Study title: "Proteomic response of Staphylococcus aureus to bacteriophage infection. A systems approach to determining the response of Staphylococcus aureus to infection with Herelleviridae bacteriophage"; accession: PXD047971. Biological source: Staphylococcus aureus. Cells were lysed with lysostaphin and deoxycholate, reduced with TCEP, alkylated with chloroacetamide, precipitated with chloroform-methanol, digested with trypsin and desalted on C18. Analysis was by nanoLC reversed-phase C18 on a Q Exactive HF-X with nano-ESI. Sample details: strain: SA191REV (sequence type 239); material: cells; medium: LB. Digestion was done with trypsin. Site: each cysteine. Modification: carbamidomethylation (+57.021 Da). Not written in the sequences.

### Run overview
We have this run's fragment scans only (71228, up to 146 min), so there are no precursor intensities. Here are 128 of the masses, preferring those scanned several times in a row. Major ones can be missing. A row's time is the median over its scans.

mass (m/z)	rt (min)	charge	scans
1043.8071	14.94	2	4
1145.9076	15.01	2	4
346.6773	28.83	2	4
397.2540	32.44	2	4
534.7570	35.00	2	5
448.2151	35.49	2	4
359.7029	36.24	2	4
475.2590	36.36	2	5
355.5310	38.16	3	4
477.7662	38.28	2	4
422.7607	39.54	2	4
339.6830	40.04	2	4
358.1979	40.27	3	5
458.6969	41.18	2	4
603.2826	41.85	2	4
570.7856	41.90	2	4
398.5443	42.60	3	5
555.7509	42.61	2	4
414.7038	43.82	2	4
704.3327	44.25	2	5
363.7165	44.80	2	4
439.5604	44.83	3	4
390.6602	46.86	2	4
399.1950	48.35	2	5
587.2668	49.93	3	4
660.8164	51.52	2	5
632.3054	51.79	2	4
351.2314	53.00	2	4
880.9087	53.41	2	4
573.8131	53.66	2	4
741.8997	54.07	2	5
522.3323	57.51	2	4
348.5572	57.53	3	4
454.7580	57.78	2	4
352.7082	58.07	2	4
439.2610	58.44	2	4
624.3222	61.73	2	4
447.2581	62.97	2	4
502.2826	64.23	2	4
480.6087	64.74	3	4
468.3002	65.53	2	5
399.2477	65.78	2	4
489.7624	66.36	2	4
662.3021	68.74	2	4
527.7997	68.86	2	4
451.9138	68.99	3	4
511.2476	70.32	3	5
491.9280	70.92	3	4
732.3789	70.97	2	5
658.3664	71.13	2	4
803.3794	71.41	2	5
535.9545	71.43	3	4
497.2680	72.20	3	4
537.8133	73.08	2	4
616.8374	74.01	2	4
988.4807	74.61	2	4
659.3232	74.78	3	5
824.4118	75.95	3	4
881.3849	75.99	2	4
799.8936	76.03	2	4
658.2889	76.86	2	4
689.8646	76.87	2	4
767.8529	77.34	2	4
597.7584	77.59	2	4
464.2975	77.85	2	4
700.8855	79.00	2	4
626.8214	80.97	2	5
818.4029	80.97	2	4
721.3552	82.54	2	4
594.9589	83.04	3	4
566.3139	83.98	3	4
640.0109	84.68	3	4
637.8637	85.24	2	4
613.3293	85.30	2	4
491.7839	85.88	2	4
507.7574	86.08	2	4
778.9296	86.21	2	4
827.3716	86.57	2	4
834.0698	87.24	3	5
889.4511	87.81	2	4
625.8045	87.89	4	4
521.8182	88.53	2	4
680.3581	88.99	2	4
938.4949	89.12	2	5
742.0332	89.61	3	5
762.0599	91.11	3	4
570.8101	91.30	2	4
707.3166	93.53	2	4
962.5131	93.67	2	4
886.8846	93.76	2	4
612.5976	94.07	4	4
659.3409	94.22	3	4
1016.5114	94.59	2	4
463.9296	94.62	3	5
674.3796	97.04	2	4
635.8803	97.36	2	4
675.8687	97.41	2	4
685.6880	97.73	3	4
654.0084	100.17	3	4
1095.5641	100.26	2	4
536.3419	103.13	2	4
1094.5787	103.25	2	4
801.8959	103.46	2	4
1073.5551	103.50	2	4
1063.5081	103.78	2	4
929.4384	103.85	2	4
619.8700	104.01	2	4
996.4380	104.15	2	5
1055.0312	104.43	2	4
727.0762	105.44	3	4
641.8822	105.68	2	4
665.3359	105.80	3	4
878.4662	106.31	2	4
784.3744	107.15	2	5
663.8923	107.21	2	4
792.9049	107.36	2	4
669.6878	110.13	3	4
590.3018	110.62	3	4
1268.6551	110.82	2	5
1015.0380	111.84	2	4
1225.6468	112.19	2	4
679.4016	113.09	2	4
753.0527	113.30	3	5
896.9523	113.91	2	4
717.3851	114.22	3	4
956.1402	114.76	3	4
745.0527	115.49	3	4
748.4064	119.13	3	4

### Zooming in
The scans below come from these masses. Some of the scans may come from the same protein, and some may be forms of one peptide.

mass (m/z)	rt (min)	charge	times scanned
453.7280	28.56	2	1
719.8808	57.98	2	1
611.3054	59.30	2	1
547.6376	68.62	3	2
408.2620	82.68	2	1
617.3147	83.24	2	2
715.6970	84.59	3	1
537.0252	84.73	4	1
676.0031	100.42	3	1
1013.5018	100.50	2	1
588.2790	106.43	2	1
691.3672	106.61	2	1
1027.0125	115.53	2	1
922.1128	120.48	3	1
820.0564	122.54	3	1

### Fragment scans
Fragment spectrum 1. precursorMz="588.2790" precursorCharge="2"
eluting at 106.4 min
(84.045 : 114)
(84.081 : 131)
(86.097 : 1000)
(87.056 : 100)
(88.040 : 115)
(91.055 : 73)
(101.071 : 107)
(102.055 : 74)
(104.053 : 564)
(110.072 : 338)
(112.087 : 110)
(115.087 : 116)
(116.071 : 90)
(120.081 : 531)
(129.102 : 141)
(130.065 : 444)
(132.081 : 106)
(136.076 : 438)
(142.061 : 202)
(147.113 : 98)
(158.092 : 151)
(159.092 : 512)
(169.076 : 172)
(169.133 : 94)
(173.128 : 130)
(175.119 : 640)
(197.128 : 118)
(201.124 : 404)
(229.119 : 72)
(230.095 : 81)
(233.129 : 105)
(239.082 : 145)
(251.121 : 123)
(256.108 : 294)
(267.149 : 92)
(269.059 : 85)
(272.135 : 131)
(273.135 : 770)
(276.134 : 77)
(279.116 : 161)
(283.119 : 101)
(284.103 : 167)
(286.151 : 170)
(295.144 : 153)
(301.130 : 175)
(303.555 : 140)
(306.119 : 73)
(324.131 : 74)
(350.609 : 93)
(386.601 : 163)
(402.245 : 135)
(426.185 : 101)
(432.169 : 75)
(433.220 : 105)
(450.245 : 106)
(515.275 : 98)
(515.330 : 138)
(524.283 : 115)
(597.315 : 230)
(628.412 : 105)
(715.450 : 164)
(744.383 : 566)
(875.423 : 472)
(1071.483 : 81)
Ranked matches:
1. NWMFFFQR (almost certain)
From: Succinate dehydrogenase (D7S40_01290, A0A641A9M8)
Labelled peaks:
mz,ion
84.045,immonium Q-NH3
87.056,a1
101.071,immonium Q
104.053,immonium M
112.087,immonium R-NH3
120.081,immonium F
158.092,y1-NH3
159.092,immonium W
175.119,y1
251.121,internal MF-CO
267.149,internal FF-CO
273.135,a2
276.134,internal FQ
279.116,internal MF
283.119,b2-H2O
284.103,b2-NH3
286.151,y2-NH3
295.144,internal FF
301.130,b2
426.185,internal MFF
432.169,b3
433.220,y3-NH3
450.245,y3
597.315,y4
744.383,y5
875.423,y6

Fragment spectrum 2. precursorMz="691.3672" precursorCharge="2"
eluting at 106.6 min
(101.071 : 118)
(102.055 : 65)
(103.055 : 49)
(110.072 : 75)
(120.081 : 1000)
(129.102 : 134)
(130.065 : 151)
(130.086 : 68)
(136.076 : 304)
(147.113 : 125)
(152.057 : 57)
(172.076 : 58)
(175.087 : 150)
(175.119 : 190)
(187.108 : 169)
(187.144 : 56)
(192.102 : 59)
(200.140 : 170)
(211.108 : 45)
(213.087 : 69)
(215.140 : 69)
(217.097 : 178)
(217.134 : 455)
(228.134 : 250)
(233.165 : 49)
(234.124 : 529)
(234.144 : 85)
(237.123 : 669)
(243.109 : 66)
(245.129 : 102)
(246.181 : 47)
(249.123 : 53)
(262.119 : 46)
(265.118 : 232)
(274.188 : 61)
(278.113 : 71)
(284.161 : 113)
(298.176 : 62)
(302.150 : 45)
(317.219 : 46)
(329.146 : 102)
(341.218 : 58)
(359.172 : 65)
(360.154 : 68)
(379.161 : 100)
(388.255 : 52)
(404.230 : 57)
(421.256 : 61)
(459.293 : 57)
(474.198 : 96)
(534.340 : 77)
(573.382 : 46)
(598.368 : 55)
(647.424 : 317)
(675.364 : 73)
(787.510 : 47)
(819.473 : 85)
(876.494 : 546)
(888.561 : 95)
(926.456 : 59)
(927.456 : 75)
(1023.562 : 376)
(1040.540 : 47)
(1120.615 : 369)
Ranked matches:
1. NFPFGGDIIFVR (almost certain)
From: Sodium:proton antiporter (D7S40_00540, A0A641A960)
Labelled peaks:
mz,ion
120.081,immonium F
175.119,y1
217.134,internal FP-CO
234.124,a2
245.129,internal FP
262.119,b2
274.188,y2
302.150,internal PFG
359.172,b3
404.230,y3-NH3
421.256,y3
474.198,internal PFGGD
534.340,y4
647.424,y5
819.473,y7
876.494,y8
1023.562,y9
1120.615,y10
Probably mixed in: TYNITTLLAAAVK [z=2] - y1 147.113, y2 246.181, b2 265.118, y3 317.219, b3 379.161, y4 388.255, y5 459.293

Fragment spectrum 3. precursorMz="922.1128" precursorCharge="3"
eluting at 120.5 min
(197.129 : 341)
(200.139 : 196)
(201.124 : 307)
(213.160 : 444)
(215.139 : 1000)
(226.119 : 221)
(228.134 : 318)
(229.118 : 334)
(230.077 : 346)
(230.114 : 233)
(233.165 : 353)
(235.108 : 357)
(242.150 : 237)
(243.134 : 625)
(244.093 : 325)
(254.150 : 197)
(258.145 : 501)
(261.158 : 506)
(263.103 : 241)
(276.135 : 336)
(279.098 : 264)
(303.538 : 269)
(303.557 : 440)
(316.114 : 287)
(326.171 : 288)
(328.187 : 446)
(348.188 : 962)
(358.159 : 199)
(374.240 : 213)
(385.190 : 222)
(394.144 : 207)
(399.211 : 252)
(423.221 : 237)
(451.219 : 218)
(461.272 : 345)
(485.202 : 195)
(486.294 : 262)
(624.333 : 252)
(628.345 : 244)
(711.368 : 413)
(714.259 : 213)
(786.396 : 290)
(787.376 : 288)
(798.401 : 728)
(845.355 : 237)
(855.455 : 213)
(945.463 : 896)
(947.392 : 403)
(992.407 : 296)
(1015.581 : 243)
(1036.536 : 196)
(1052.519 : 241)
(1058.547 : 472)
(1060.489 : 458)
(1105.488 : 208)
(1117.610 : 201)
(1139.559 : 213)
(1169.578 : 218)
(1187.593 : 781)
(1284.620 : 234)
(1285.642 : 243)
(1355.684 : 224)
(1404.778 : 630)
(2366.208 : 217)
Ranked matches:
1. LESTTDDTELVDSGIEIFSSYLSNK picked at isotope +1 (almost certain)
From: Sodium:proton antiporter (D7S40_00540, A0A641A960)
Labelled peaks:
mz,ion
215.139,a2
243.134,b2
258.145,internal SGI
261.158,y2
328.187,internal LVD
348.188,y3
451.219,internal SSYL
461.272,y4
485.202,internal FSSY
624.333,y5
711.368,y6
798.401,y7
845.355,b8-H2O
945.463,y8
992.407,b9
1058.547,y9
1105.488,b10
1169.578,y10-H2O
1187.593,y10

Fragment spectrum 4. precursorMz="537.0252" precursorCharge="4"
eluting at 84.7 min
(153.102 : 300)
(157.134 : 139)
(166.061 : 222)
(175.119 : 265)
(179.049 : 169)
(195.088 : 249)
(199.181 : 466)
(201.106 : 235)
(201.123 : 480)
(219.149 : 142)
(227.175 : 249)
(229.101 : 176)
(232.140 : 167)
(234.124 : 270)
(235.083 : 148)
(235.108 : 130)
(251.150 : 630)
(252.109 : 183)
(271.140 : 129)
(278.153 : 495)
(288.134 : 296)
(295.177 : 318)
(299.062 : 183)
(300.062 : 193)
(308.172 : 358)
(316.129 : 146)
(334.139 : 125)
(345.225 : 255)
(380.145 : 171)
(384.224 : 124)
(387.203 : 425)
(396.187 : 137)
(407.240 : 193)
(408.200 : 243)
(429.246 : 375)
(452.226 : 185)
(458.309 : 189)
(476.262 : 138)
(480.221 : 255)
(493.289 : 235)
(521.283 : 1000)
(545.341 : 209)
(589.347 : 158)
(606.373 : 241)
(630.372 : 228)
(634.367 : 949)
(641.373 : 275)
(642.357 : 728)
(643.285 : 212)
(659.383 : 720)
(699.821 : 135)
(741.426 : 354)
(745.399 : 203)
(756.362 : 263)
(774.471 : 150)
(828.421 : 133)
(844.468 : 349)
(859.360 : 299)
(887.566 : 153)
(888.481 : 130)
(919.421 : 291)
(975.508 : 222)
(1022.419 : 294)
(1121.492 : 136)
Ranked matches:
1. IHGVNLIDINHYSEYVMK (almost certain)
From: GTP cyclohydrolase 1 type 2 homolog (SAV1559, P67272)
Labelled peaks:
mz,ion
251.150,b2
271.140,internal GVN
278.153,y2
308.172,b3
380.145,internal YSE
384.224,internal GVNL
407.240,b4
408.200,internal HGVN
480.221,internal DINH
493.289,a5
521.283,b5
606.373,a6
634.367,b6
699.821,y11++
756.362,y6
844.468,b8-H2O
919.421,y7

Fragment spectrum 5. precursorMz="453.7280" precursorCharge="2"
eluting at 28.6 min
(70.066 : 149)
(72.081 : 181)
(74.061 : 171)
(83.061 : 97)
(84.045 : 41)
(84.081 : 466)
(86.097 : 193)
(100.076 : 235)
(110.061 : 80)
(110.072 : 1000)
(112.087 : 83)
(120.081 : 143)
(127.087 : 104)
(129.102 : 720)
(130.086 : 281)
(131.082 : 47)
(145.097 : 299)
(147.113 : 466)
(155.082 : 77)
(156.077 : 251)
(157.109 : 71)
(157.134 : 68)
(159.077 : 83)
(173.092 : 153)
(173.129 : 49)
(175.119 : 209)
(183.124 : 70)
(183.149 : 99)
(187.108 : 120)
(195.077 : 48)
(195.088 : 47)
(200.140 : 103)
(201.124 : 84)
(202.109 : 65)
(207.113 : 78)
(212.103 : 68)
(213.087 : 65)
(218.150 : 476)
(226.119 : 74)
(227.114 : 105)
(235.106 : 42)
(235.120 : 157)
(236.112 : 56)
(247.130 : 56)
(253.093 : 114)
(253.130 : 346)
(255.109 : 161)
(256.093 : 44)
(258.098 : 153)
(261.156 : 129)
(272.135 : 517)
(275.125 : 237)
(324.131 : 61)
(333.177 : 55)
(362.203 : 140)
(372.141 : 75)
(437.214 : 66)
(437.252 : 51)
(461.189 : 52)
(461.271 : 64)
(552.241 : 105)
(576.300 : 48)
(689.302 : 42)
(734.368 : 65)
Ranked matches:
1. HHDALDAK (highly likely)
2. ATGTDVTNK (less likely)
The evidence is split between these peptides.
From: GTP cyclohydrolase 1 type 2 homolog (SAV1559, P67272)
Labelled peaks (best match):
mz,ion
84.081,immonium K-NH3
86.097,immonium L/I
110.072,immonium H
129.102,y1-H2O
130.086,y1-NH3
147.113,y1
200.140,y2-H2O
201.124,y2-NH3
218.150,y2
247.130,a2
275.125,b2
324.131,internal HDA
333.177,y3
372.141,b3-H2O
437.214,internal HDAL
461.189,b4
689.302,b6

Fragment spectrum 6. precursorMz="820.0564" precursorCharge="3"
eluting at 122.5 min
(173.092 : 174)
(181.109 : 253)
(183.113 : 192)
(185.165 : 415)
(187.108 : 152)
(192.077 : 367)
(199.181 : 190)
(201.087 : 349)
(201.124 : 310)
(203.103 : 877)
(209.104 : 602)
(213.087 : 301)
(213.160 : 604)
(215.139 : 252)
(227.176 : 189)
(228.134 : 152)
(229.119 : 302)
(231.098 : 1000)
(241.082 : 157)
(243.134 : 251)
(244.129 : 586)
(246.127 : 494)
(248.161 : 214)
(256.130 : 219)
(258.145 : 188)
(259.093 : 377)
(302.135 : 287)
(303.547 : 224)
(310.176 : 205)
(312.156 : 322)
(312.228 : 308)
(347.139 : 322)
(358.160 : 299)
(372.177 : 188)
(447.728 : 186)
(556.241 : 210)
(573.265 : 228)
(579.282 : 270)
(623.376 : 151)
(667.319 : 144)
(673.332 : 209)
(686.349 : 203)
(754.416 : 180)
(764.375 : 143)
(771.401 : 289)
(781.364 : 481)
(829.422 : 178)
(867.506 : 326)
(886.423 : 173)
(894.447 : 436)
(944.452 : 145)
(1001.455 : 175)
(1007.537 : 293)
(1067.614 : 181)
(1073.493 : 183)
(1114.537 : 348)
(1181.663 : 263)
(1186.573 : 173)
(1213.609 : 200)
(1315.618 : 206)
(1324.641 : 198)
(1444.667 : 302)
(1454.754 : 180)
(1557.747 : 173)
Ranked matches:
1. TEAEVEELLEELEDHLTMAEK (almost certain)
From: DUF1129 family protein (G0Z31_02015, A0A3A5LBQ6)
Labelled peaks:
mz,ion
203.103,a2
213.087,b2-H2O
231.098,b2
258.145,y2-H2O
302.135,b3
358.160,internal EVE
372.177,internal EEL
579.282,y5
829.422,y7
944.452,y8
1073.493,y9
1114.537,y19++
1186.573,y10
1315.618,y11
1444.667,y12
1557.747,y13
Probably mixed in: SVCINSILMSLLYK [z=2] - b2 187.108, y2 310.176, b3 347.139, y5 623.376, y6 754.416, y7 867.506, y9 1067.614, y10 1181.663

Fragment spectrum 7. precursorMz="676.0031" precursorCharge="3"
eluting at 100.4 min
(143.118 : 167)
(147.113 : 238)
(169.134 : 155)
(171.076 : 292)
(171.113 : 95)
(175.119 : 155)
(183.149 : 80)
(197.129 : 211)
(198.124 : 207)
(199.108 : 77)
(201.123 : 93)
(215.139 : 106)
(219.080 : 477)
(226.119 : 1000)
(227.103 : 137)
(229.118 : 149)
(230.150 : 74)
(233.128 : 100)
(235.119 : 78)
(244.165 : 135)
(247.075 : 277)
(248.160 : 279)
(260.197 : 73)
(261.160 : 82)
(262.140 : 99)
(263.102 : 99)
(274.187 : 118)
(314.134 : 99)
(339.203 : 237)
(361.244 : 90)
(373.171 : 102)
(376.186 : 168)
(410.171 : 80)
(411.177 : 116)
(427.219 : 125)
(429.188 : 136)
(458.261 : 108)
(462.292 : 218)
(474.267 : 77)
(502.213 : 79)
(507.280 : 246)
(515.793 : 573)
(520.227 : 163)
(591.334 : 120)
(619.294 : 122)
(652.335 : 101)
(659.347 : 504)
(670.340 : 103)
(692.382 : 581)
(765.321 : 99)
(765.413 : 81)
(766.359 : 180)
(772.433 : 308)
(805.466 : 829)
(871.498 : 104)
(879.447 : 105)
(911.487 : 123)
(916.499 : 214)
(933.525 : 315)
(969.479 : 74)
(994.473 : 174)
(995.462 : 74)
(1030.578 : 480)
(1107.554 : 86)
Ranked matches:
1. QYHPYETPVFDFIEIK (highly likely)
From: GTP cyclohydrolase 1 type 2 homolog (SAV1559, P67272)
Labelled peaks:
mz,ion
147.113,y1
260.197,y2
411.177,b3-H2O
429.188,b3
670.340,precursor-NH3+++
911.487,y7

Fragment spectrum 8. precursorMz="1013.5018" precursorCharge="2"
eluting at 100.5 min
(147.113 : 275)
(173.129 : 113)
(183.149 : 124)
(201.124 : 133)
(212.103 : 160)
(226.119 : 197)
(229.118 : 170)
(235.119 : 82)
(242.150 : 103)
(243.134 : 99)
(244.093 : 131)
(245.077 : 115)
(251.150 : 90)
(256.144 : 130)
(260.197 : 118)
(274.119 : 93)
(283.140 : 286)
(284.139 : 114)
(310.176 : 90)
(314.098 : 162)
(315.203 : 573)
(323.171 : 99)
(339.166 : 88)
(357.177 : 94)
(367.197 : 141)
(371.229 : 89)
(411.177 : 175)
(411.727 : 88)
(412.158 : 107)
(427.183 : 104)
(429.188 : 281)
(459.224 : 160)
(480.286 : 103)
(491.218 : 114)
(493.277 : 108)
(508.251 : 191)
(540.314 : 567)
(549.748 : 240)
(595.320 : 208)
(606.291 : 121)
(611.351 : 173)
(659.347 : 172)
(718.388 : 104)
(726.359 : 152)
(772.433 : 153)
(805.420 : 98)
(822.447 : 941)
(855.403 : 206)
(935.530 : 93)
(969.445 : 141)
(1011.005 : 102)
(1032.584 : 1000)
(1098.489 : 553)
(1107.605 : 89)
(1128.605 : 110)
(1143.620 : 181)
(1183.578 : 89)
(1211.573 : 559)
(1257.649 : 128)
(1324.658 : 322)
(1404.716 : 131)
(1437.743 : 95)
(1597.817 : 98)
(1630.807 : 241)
The same neutral mass as scan 7, in a different charge state and at about the same time. Recurring here: scan 7's b3, y1 and y2.
Ranked matches:
1. QYHPYETPVFDFIEIK (highly likely)
From: GTP cyclohydrolase 1 type 2 homolog (SAV1559, P67272)
Labelled peaks:
mz,ion
147.113,y1
260.197,y2
274.119,b2-H2O
371.229,y3-H2O
411.177,b3-H2O
412.158,b3-NH3
429.188,b3
549.748,b9-NH3++
1098.489,b9-NH3
1107.605,y9
1597.817,y13

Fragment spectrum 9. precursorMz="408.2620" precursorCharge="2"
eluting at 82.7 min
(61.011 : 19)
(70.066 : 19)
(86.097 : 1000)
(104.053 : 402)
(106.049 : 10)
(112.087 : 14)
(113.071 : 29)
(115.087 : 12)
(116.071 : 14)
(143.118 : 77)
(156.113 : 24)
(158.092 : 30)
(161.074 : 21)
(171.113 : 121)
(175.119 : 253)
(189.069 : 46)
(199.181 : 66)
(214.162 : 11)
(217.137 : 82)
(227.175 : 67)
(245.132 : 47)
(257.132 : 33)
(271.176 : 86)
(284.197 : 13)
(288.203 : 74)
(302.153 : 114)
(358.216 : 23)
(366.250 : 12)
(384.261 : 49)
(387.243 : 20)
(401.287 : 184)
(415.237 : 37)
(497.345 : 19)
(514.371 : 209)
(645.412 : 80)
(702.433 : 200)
Ranked matches:
1. IGMLILR (highly likely)
2. LGMLLIR (less likely)
I/L variants: identical fragment masses.
From: DUF1129 family protein (G0Z31_02015, A0A3A5LBQ6)
Labelled peaks (best match):
mz,ion
86.097,immonium L/I
104.053,immonium M
112.087,immonium R-NH3
143.118,a2
158.092,y1-NH3
161.074,internal GM-CO
171.113,b2
175.119,y1
189.069,internal GM
199.181,internal LI-CO
217.137,internal ML-CO
227.175,internal LI
245.132,internal ML
271.176,y2-NH3
288.203,y2
302.153,b3
358.216,internal MLI
384.261,y3-NH3
387.243,a4
401.287,y3
415.237,b4
497.345,y4-NH3
514.371,y4
645.412,y5
702.433,y6

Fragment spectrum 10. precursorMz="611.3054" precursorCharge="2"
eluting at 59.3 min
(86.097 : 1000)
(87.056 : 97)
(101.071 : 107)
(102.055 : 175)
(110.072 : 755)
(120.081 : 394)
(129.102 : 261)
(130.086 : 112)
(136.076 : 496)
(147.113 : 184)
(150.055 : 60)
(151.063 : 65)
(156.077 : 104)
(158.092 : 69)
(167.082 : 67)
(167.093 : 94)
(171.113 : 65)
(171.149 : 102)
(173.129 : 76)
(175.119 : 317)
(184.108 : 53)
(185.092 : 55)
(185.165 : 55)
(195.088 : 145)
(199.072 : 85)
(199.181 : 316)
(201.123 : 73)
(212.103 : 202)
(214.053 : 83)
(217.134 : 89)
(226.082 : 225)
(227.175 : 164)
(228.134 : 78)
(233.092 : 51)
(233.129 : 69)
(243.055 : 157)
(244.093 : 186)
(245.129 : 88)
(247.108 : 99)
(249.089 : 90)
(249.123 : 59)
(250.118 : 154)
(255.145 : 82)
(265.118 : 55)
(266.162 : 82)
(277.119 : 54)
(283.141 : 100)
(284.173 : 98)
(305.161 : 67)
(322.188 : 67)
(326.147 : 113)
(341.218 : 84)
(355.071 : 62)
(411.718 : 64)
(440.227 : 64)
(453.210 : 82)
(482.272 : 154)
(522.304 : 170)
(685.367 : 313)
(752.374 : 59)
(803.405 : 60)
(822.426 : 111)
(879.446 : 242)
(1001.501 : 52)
Ranked matches:
1. ENVGHYSIFR (almost certain)
From: Succinate dehydrogenase (D7S40_01290, A0A641A9M8)
Labelled peaks:
mz,ion
86.097,immonium L/I
87.056,immonium N
102.055,a1
110.072,immonium H
120.081,immonium F
136.076,immonium Y
158.092,y1-NH3
167.093,internal GH-CO
173.129,internal SI-CO
175.119,y1
195.088,internal GH
201.123,internal SI
226.082,b2-H2O
244.093,b2
305.161,y2-NH3
322.188,y2
411.718,y6++
440.227,y7++
522.304,y4
685.367,y5
822.426,y6
879.446,y7

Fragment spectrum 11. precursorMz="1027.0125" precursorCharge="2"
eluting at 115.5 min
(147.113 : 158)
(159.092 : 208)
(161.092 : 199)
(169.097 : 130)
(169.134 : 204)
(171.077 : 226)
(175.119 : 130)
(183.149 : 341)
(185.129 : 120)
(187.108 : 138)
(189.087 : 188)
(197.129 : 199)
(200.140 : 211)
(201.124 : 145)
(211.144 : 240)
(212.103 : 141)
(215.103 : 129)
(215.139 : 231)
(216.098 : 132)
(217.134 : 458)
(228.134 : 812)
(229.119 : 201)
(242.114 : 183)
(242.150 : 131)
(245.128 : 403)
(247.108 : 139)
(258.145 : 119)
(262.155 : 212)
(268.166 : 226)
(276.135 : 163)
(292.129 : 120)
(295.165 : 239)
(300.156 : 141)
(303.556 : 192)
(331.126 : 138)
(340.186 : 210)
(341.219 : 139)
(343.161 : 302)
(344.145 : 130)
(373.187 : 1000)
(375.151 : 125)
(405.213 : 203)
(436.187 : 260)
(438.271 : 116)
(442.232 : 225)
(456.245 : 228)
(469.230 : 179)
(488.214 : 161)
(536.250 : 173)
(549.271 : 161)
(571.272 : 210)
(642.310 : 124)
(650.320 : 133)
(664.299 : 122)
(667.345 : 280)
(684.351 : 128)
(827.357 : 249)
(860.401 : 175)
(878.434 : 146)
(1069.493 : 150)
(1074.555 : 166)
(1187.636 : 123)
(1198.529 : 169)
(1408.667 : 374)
Ranked matches:
1. INLDVEASTINTDPFQYI (about even)
2. INIDVEASTINTDPFQYI (less likely)
I/L variants: identical fragment masses.
From: GTP cyclohydrolase 1 type 2 homolog (SAV1559, P67272)
Labelled peaks (best match):
mz,ion
200.140,a2
228.134,b2
295.165,y2
341.219,b3
405.213,y3-H2O
456.245,b4
650.320,y5-NH3
667.345,y5
684.351,b6

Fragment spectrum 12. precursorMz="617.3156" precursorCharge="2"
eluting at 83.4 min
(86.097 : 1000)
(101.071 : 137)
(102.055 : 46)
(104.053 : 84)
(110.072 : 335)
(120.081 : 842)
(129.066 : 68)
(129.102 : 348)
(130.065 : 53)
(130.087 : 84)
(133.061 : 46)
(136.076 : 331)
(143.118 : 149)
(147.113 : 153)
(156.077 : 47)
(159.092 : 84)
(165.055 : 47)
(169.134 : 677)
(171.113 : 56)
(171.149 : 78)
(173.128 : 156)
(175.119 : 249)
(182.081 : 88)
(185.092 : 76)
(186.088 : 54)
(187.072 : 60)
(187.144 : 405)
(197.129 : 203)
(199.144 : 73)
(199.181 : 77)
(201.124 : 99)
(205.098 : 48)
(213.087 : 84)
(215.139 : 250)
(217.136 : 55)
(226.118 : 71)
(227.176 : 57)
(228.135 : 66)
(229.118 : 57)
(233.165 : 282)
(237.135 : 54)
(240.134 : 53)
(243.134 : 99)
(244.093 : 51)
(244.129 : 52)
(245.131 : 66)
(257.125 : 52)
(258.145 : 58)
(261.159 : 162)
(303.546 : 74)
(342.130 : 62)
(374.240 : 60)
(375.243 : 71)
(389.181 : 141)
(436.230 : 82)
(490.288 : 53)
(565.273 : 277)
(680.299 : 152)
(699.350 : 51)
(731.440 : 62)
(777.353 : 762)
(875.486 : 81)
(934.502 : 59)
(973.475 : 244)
Ranked matches:
1. LFPVPDEFNR (almost certain)
From: Sodium:proton antiporter (D7S40_00540, A0A641A960)
Labelled peaks:
mz,ion
86.097,immonium L/I
102.055,immonium E
120.081,immonium F
169.134,internal PV-CO
175.119,y1
185.092,internal PD-CO
197.129,internal PV
213.087,internal PD
233.165,a2
261.159,b2
342.130,internal PDE
389.181,y6++
436.230,y3
565.273,y4
680.299,y5
777.353,y6
973.475,y8

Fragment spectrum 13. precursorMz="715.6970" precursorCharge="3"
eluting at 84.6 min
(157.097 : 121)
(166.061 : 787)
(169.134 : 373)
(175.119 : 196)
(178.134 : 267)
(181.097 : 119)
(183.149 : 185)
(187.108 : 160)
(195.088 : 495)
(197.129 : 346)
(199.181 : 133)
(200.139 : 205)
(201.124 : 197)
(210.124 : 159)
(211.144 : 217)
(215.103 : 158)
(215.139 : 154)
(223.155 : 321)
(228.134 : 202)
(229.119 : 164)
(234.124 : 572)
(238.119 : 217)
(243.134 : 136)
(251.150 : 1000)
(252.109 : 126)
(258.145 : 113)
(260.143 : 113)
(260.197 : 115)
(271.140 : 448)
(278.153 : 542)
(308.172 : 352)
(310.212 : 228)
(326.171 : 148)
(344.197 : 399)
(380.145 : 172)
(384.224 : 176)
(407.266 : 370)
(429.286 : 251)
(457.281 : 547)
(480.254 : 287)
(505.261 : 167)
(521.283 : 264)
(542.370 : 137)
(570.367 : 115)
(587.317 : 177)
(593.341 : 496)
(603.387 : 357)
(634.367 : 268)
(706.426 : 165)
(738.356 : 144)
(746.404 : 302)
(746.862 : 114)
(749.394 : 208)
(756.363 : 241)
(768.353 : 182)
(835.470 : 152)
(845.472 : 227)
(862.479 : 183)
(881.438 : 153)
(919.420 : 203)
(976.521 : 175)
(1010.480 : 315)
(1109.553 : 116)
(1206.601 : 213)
The same neutral mass as scan 4, in a different charge state and at about the same time. Shared peaks include that scan's b2, b3, b5, b6, y2, y6 and y7.
Ranked matches:
1. IHGVNLIDINHYSEYVMK (highly likely)
From: GTP cyclohydrolase 1 type 2 homolog (SAV1559, P67272)
Labelled peaks:
mz,ion
223.155,a2
251.150,b2
260.143,y2-H2O
271.140,internal GVN
278.153,y2
308.172,b3
380.145,internal YSE
384.224,internal GVNL
521.283,b5
634.367,b6
738.356,y6-H2O
756.363,y6
862.479,b8
919.420,y7

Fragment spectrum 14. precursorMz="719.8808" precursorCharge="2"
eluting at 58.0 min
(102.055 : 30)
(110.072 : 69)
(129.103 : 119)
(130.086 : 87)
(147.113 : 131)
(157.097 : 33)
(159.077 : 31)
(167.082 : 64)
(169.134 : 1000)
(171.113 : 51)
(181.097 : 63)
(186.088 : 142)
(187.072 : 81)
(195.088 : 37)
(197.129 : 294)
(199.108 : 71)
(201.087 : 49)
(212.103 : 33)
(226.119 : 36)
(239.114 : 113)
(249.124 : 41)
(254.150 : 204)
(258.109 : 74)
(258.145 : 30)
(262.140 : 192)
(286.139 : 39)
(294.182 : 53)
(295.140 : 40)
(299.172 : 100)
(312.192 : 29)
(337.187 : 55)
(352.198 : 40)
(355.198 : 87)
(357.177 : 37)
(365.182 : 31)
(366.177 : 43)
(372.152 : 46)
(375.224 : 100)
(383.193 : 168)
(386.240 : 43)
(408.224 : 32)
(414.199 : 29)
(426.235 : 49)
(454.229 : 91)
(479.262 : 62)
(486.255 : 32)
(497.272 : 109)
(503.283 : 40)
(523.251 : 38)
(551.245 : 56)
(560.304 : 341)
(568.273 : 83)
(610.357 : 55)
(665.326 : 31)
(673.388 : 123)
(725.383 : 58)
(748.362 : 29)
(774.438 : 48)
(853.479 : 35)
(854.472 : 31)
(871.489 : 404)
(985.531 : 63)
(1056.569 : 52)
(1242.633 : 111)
Ranked matches:
1. PVGEANPTIGQIDK (almost certain)
From: GTP cyclohydrolase 1 type 2 homolog (SAV1559, P67272)
Labelled peaks:
mz,ion
102.055,immonium E
129.103,y1-H2O
130.086,y1-NH3
147.113,y1
157.097,internal VG
159.077,internal GE-CO
169.134,a2
171.113,internal IG
181.097,internal PT-H2O
186.088,internal AN
187.072,internal GE
197.129,b2
199.108,internal PT
201.087,internal EA
212.103,internal NP
254.150,b3
258.109,internal GEA
262.140,y2
286.139,internal VGE
294.182,internal PTI-H2O
299.172,internal IGQ
312.192,internal PTI
355.198,a4
357.177,internal QID
365.182,b4-H2O
372.152,internal GEAN
375.224,y3
383.193,b4
414.199,internal GQID
426.235,a5
454.229,b5
486.255,y4-NH3
497.272,internal PTIGQ
503.283,y4
551.245,b6-NH3
560.304,y5
568.273,b6
610.357,internal PTIGQI
665.326,b7
673.388,y6
748.362,b8-H2O
774.438,y7
853.479,y8-H2O
871.489,y8
985.531,y9
1056.569,y10
1242.633,y12

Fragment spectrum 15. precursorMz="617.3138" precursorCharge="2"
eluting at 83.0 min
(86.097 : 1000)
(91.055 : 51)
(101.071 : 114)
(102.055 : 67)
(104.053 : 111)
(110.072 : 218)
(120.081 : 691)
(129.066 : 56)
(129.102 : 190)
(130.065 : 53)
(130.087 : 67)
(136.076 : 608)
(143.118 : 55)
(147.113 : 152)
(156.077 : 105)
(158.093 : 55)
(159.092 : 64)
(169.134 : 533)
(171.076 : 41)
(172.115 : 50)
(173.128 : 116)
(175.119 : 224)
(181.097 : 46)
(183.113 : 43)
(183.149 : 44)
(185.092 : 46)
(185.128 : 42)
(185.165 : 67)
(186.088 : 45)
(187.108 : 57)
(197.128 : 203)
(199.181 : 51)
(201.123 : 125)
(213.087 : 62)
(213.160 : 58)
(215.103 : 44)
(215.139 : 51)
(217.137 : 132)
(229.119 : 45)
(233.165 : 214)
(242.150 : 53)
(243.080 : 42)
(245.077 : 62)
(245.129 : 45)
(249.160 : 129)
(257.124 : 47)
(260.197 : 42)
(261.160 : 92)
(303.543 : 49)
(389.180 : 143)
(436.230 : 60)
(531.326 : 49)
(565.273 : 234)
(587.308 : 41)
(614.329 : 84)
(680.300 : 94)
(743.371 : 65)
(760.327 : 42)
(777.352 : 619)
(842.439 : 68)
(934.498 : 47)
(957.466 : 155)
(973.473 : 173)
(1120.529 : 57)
Same precursor as scan 12 and at about the same time. Shared peaks include that scan's b2, y1, y3, y4, y5, y6, y6++ and y8.
Ranked matches:
1. LFPVPDEFNR (highly likely)
From: Sodium:proton antiporter (D7S40_00540, A0A641A960)
Labelled peaks:
mz,ion
86.097,immonium L/I
102.055,immonium E
120.081,immonium F
158.093,y1-NH3
169.134,internal PV-CO
175.119,y1
185.092,internal PD-CO
197.128,internal PV
213.087,internal PD
233.165,a2
245.077,internal DE
245.129,internal FP
261.160,b2
389.180,y6++
436.230,y3
565.273,y4
680.300,y5
760.327,y6-NH3
777.352,y6
973.473,y8

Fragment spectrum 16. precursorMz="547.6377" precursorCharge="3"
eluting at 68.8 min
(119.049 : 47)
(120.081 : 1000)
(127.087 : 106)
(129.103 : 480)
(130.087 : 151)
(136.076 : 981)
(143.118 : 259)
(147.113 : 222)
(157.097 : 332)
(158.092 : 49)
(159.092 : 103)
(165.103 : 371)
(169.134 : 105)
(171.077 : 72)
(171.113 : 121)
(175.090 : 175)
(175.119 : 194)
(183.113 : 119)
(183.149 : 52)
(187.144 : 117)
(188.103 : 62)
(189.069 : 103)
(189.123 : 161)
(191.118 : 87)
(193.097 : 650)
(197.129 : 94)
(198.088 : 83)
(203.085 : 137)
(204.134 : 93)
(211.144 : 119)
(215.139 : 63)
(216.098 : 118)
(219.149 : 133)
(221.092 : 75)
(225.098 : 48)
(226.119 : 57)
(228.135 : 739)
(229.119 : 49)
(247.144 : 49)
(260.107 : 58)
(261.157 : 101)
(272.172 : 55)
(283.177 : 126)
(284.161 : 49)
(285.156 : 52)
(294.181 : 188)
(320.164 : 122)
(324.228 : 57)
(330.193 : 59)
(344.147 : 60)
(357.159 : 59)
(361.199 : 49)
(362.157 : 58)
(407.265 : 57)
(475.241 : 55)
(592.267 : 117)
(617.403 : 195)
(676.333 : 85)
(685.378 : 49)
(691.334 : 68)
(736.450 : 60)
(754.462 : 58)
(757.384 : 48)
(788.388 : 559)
Ranked matches:
1. GYNTIISHHPLIFK picked at isotope +1 (more likely than not)
From: GTP cyclohydrolase 1 type 2 homolog (SAV1559, P67272), if the peptide is right
Labelled peaks:
mz,ion
120.081,immonium F
129.103,y1-H2O
130.087,y1-NH3
136.076,immonium Y
147.113,y1
193.097,a2
204.134,y3++
221.092,b2
294.181,y2
324.228,internal PLI
344.147,internal SHH-H2O
362.157,internal SHH
407.265,y3
475.241,internal ISHH
617.403,y5
754.462,y6

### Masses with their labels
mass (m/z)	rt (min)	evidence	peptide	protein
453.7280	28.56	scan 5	HHDALDAK	SAV1559
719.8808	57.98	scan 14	PVGEANPTIGQIDK	SAV1559
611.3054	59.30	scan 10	ENVGHYSIFR	Succinate dehydrogenase (A0A641A9M8)
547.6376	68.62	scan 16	GYNTIISHHPLIFK picked at isotope +1 (uncertain)	SAV1559, if the peptide is right
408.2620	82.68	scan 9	IGMLILR	DUF1129 family protein (A0A3A5LBQ6)
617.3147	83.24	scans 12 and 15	LFPVPDEFNR	Sodium:proton antiporter (A0A641A960)
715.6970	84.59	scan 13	IHGVNLIDINHYSEYVMK	SAV1559
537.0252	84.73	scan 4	IHGVNLIDINHYSEYVMK	SAV1559
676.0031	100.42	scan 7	QYHPYETPVFDFIEIK	SAV1559
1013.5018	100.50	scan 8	QYHPYETPVFDFIEIK	SAV1559
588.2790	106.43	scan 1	NWMFFFQR	Succinate dehydrogenase (A0A641A9M8)
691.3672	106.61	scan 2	NFPFGGDIIFVR	Sodium:proton antiporter (A0A641A960)
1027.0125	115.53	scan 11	INLDVEASTINTDPFQYI (I or L uncertain)	SAV1559
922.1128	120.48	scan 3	LESTTDDTELVDSGIEIFSSYLSNK picked at isotope +1	Sodium:proton antiporter (A0A641A960)
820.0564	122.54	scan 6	TEAEVEELLEELEDHLTMAEK	DUF1129 family protein (A0A3A5LBQ6)

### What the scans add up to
- Scans 1 and 10: 2 peptides of Succinate dehydrogenase (D7S40_01290, A0A641A9M8). These scans cover residues 84-101 of its 204 residues.
- Scans 2, 3, 12 and 15: 3 peptides of Sodium:proton antiporter (D7S40_00540, A0A641A960). These scans cover residues 390-399, 497-521 and 561-572 of its 614 residues.
- Scans 4, 5, 7, 8, 11, 13 and 14: 5 peptides of GTP cyclohydrolase 1 type 2 homolog (SAV1559, P67272). These scans cover residues 176-189, 216-231, 308-333 and 349-366 of its 366 residues. Scan 16 may belong here too.
- Scans 6 and 9: 2 peptides of DUF1129 family protein (G0Z31_02015, A0A3A5LBQ6). These scans cover residues 23-43 and 119-125 of its 255 residues.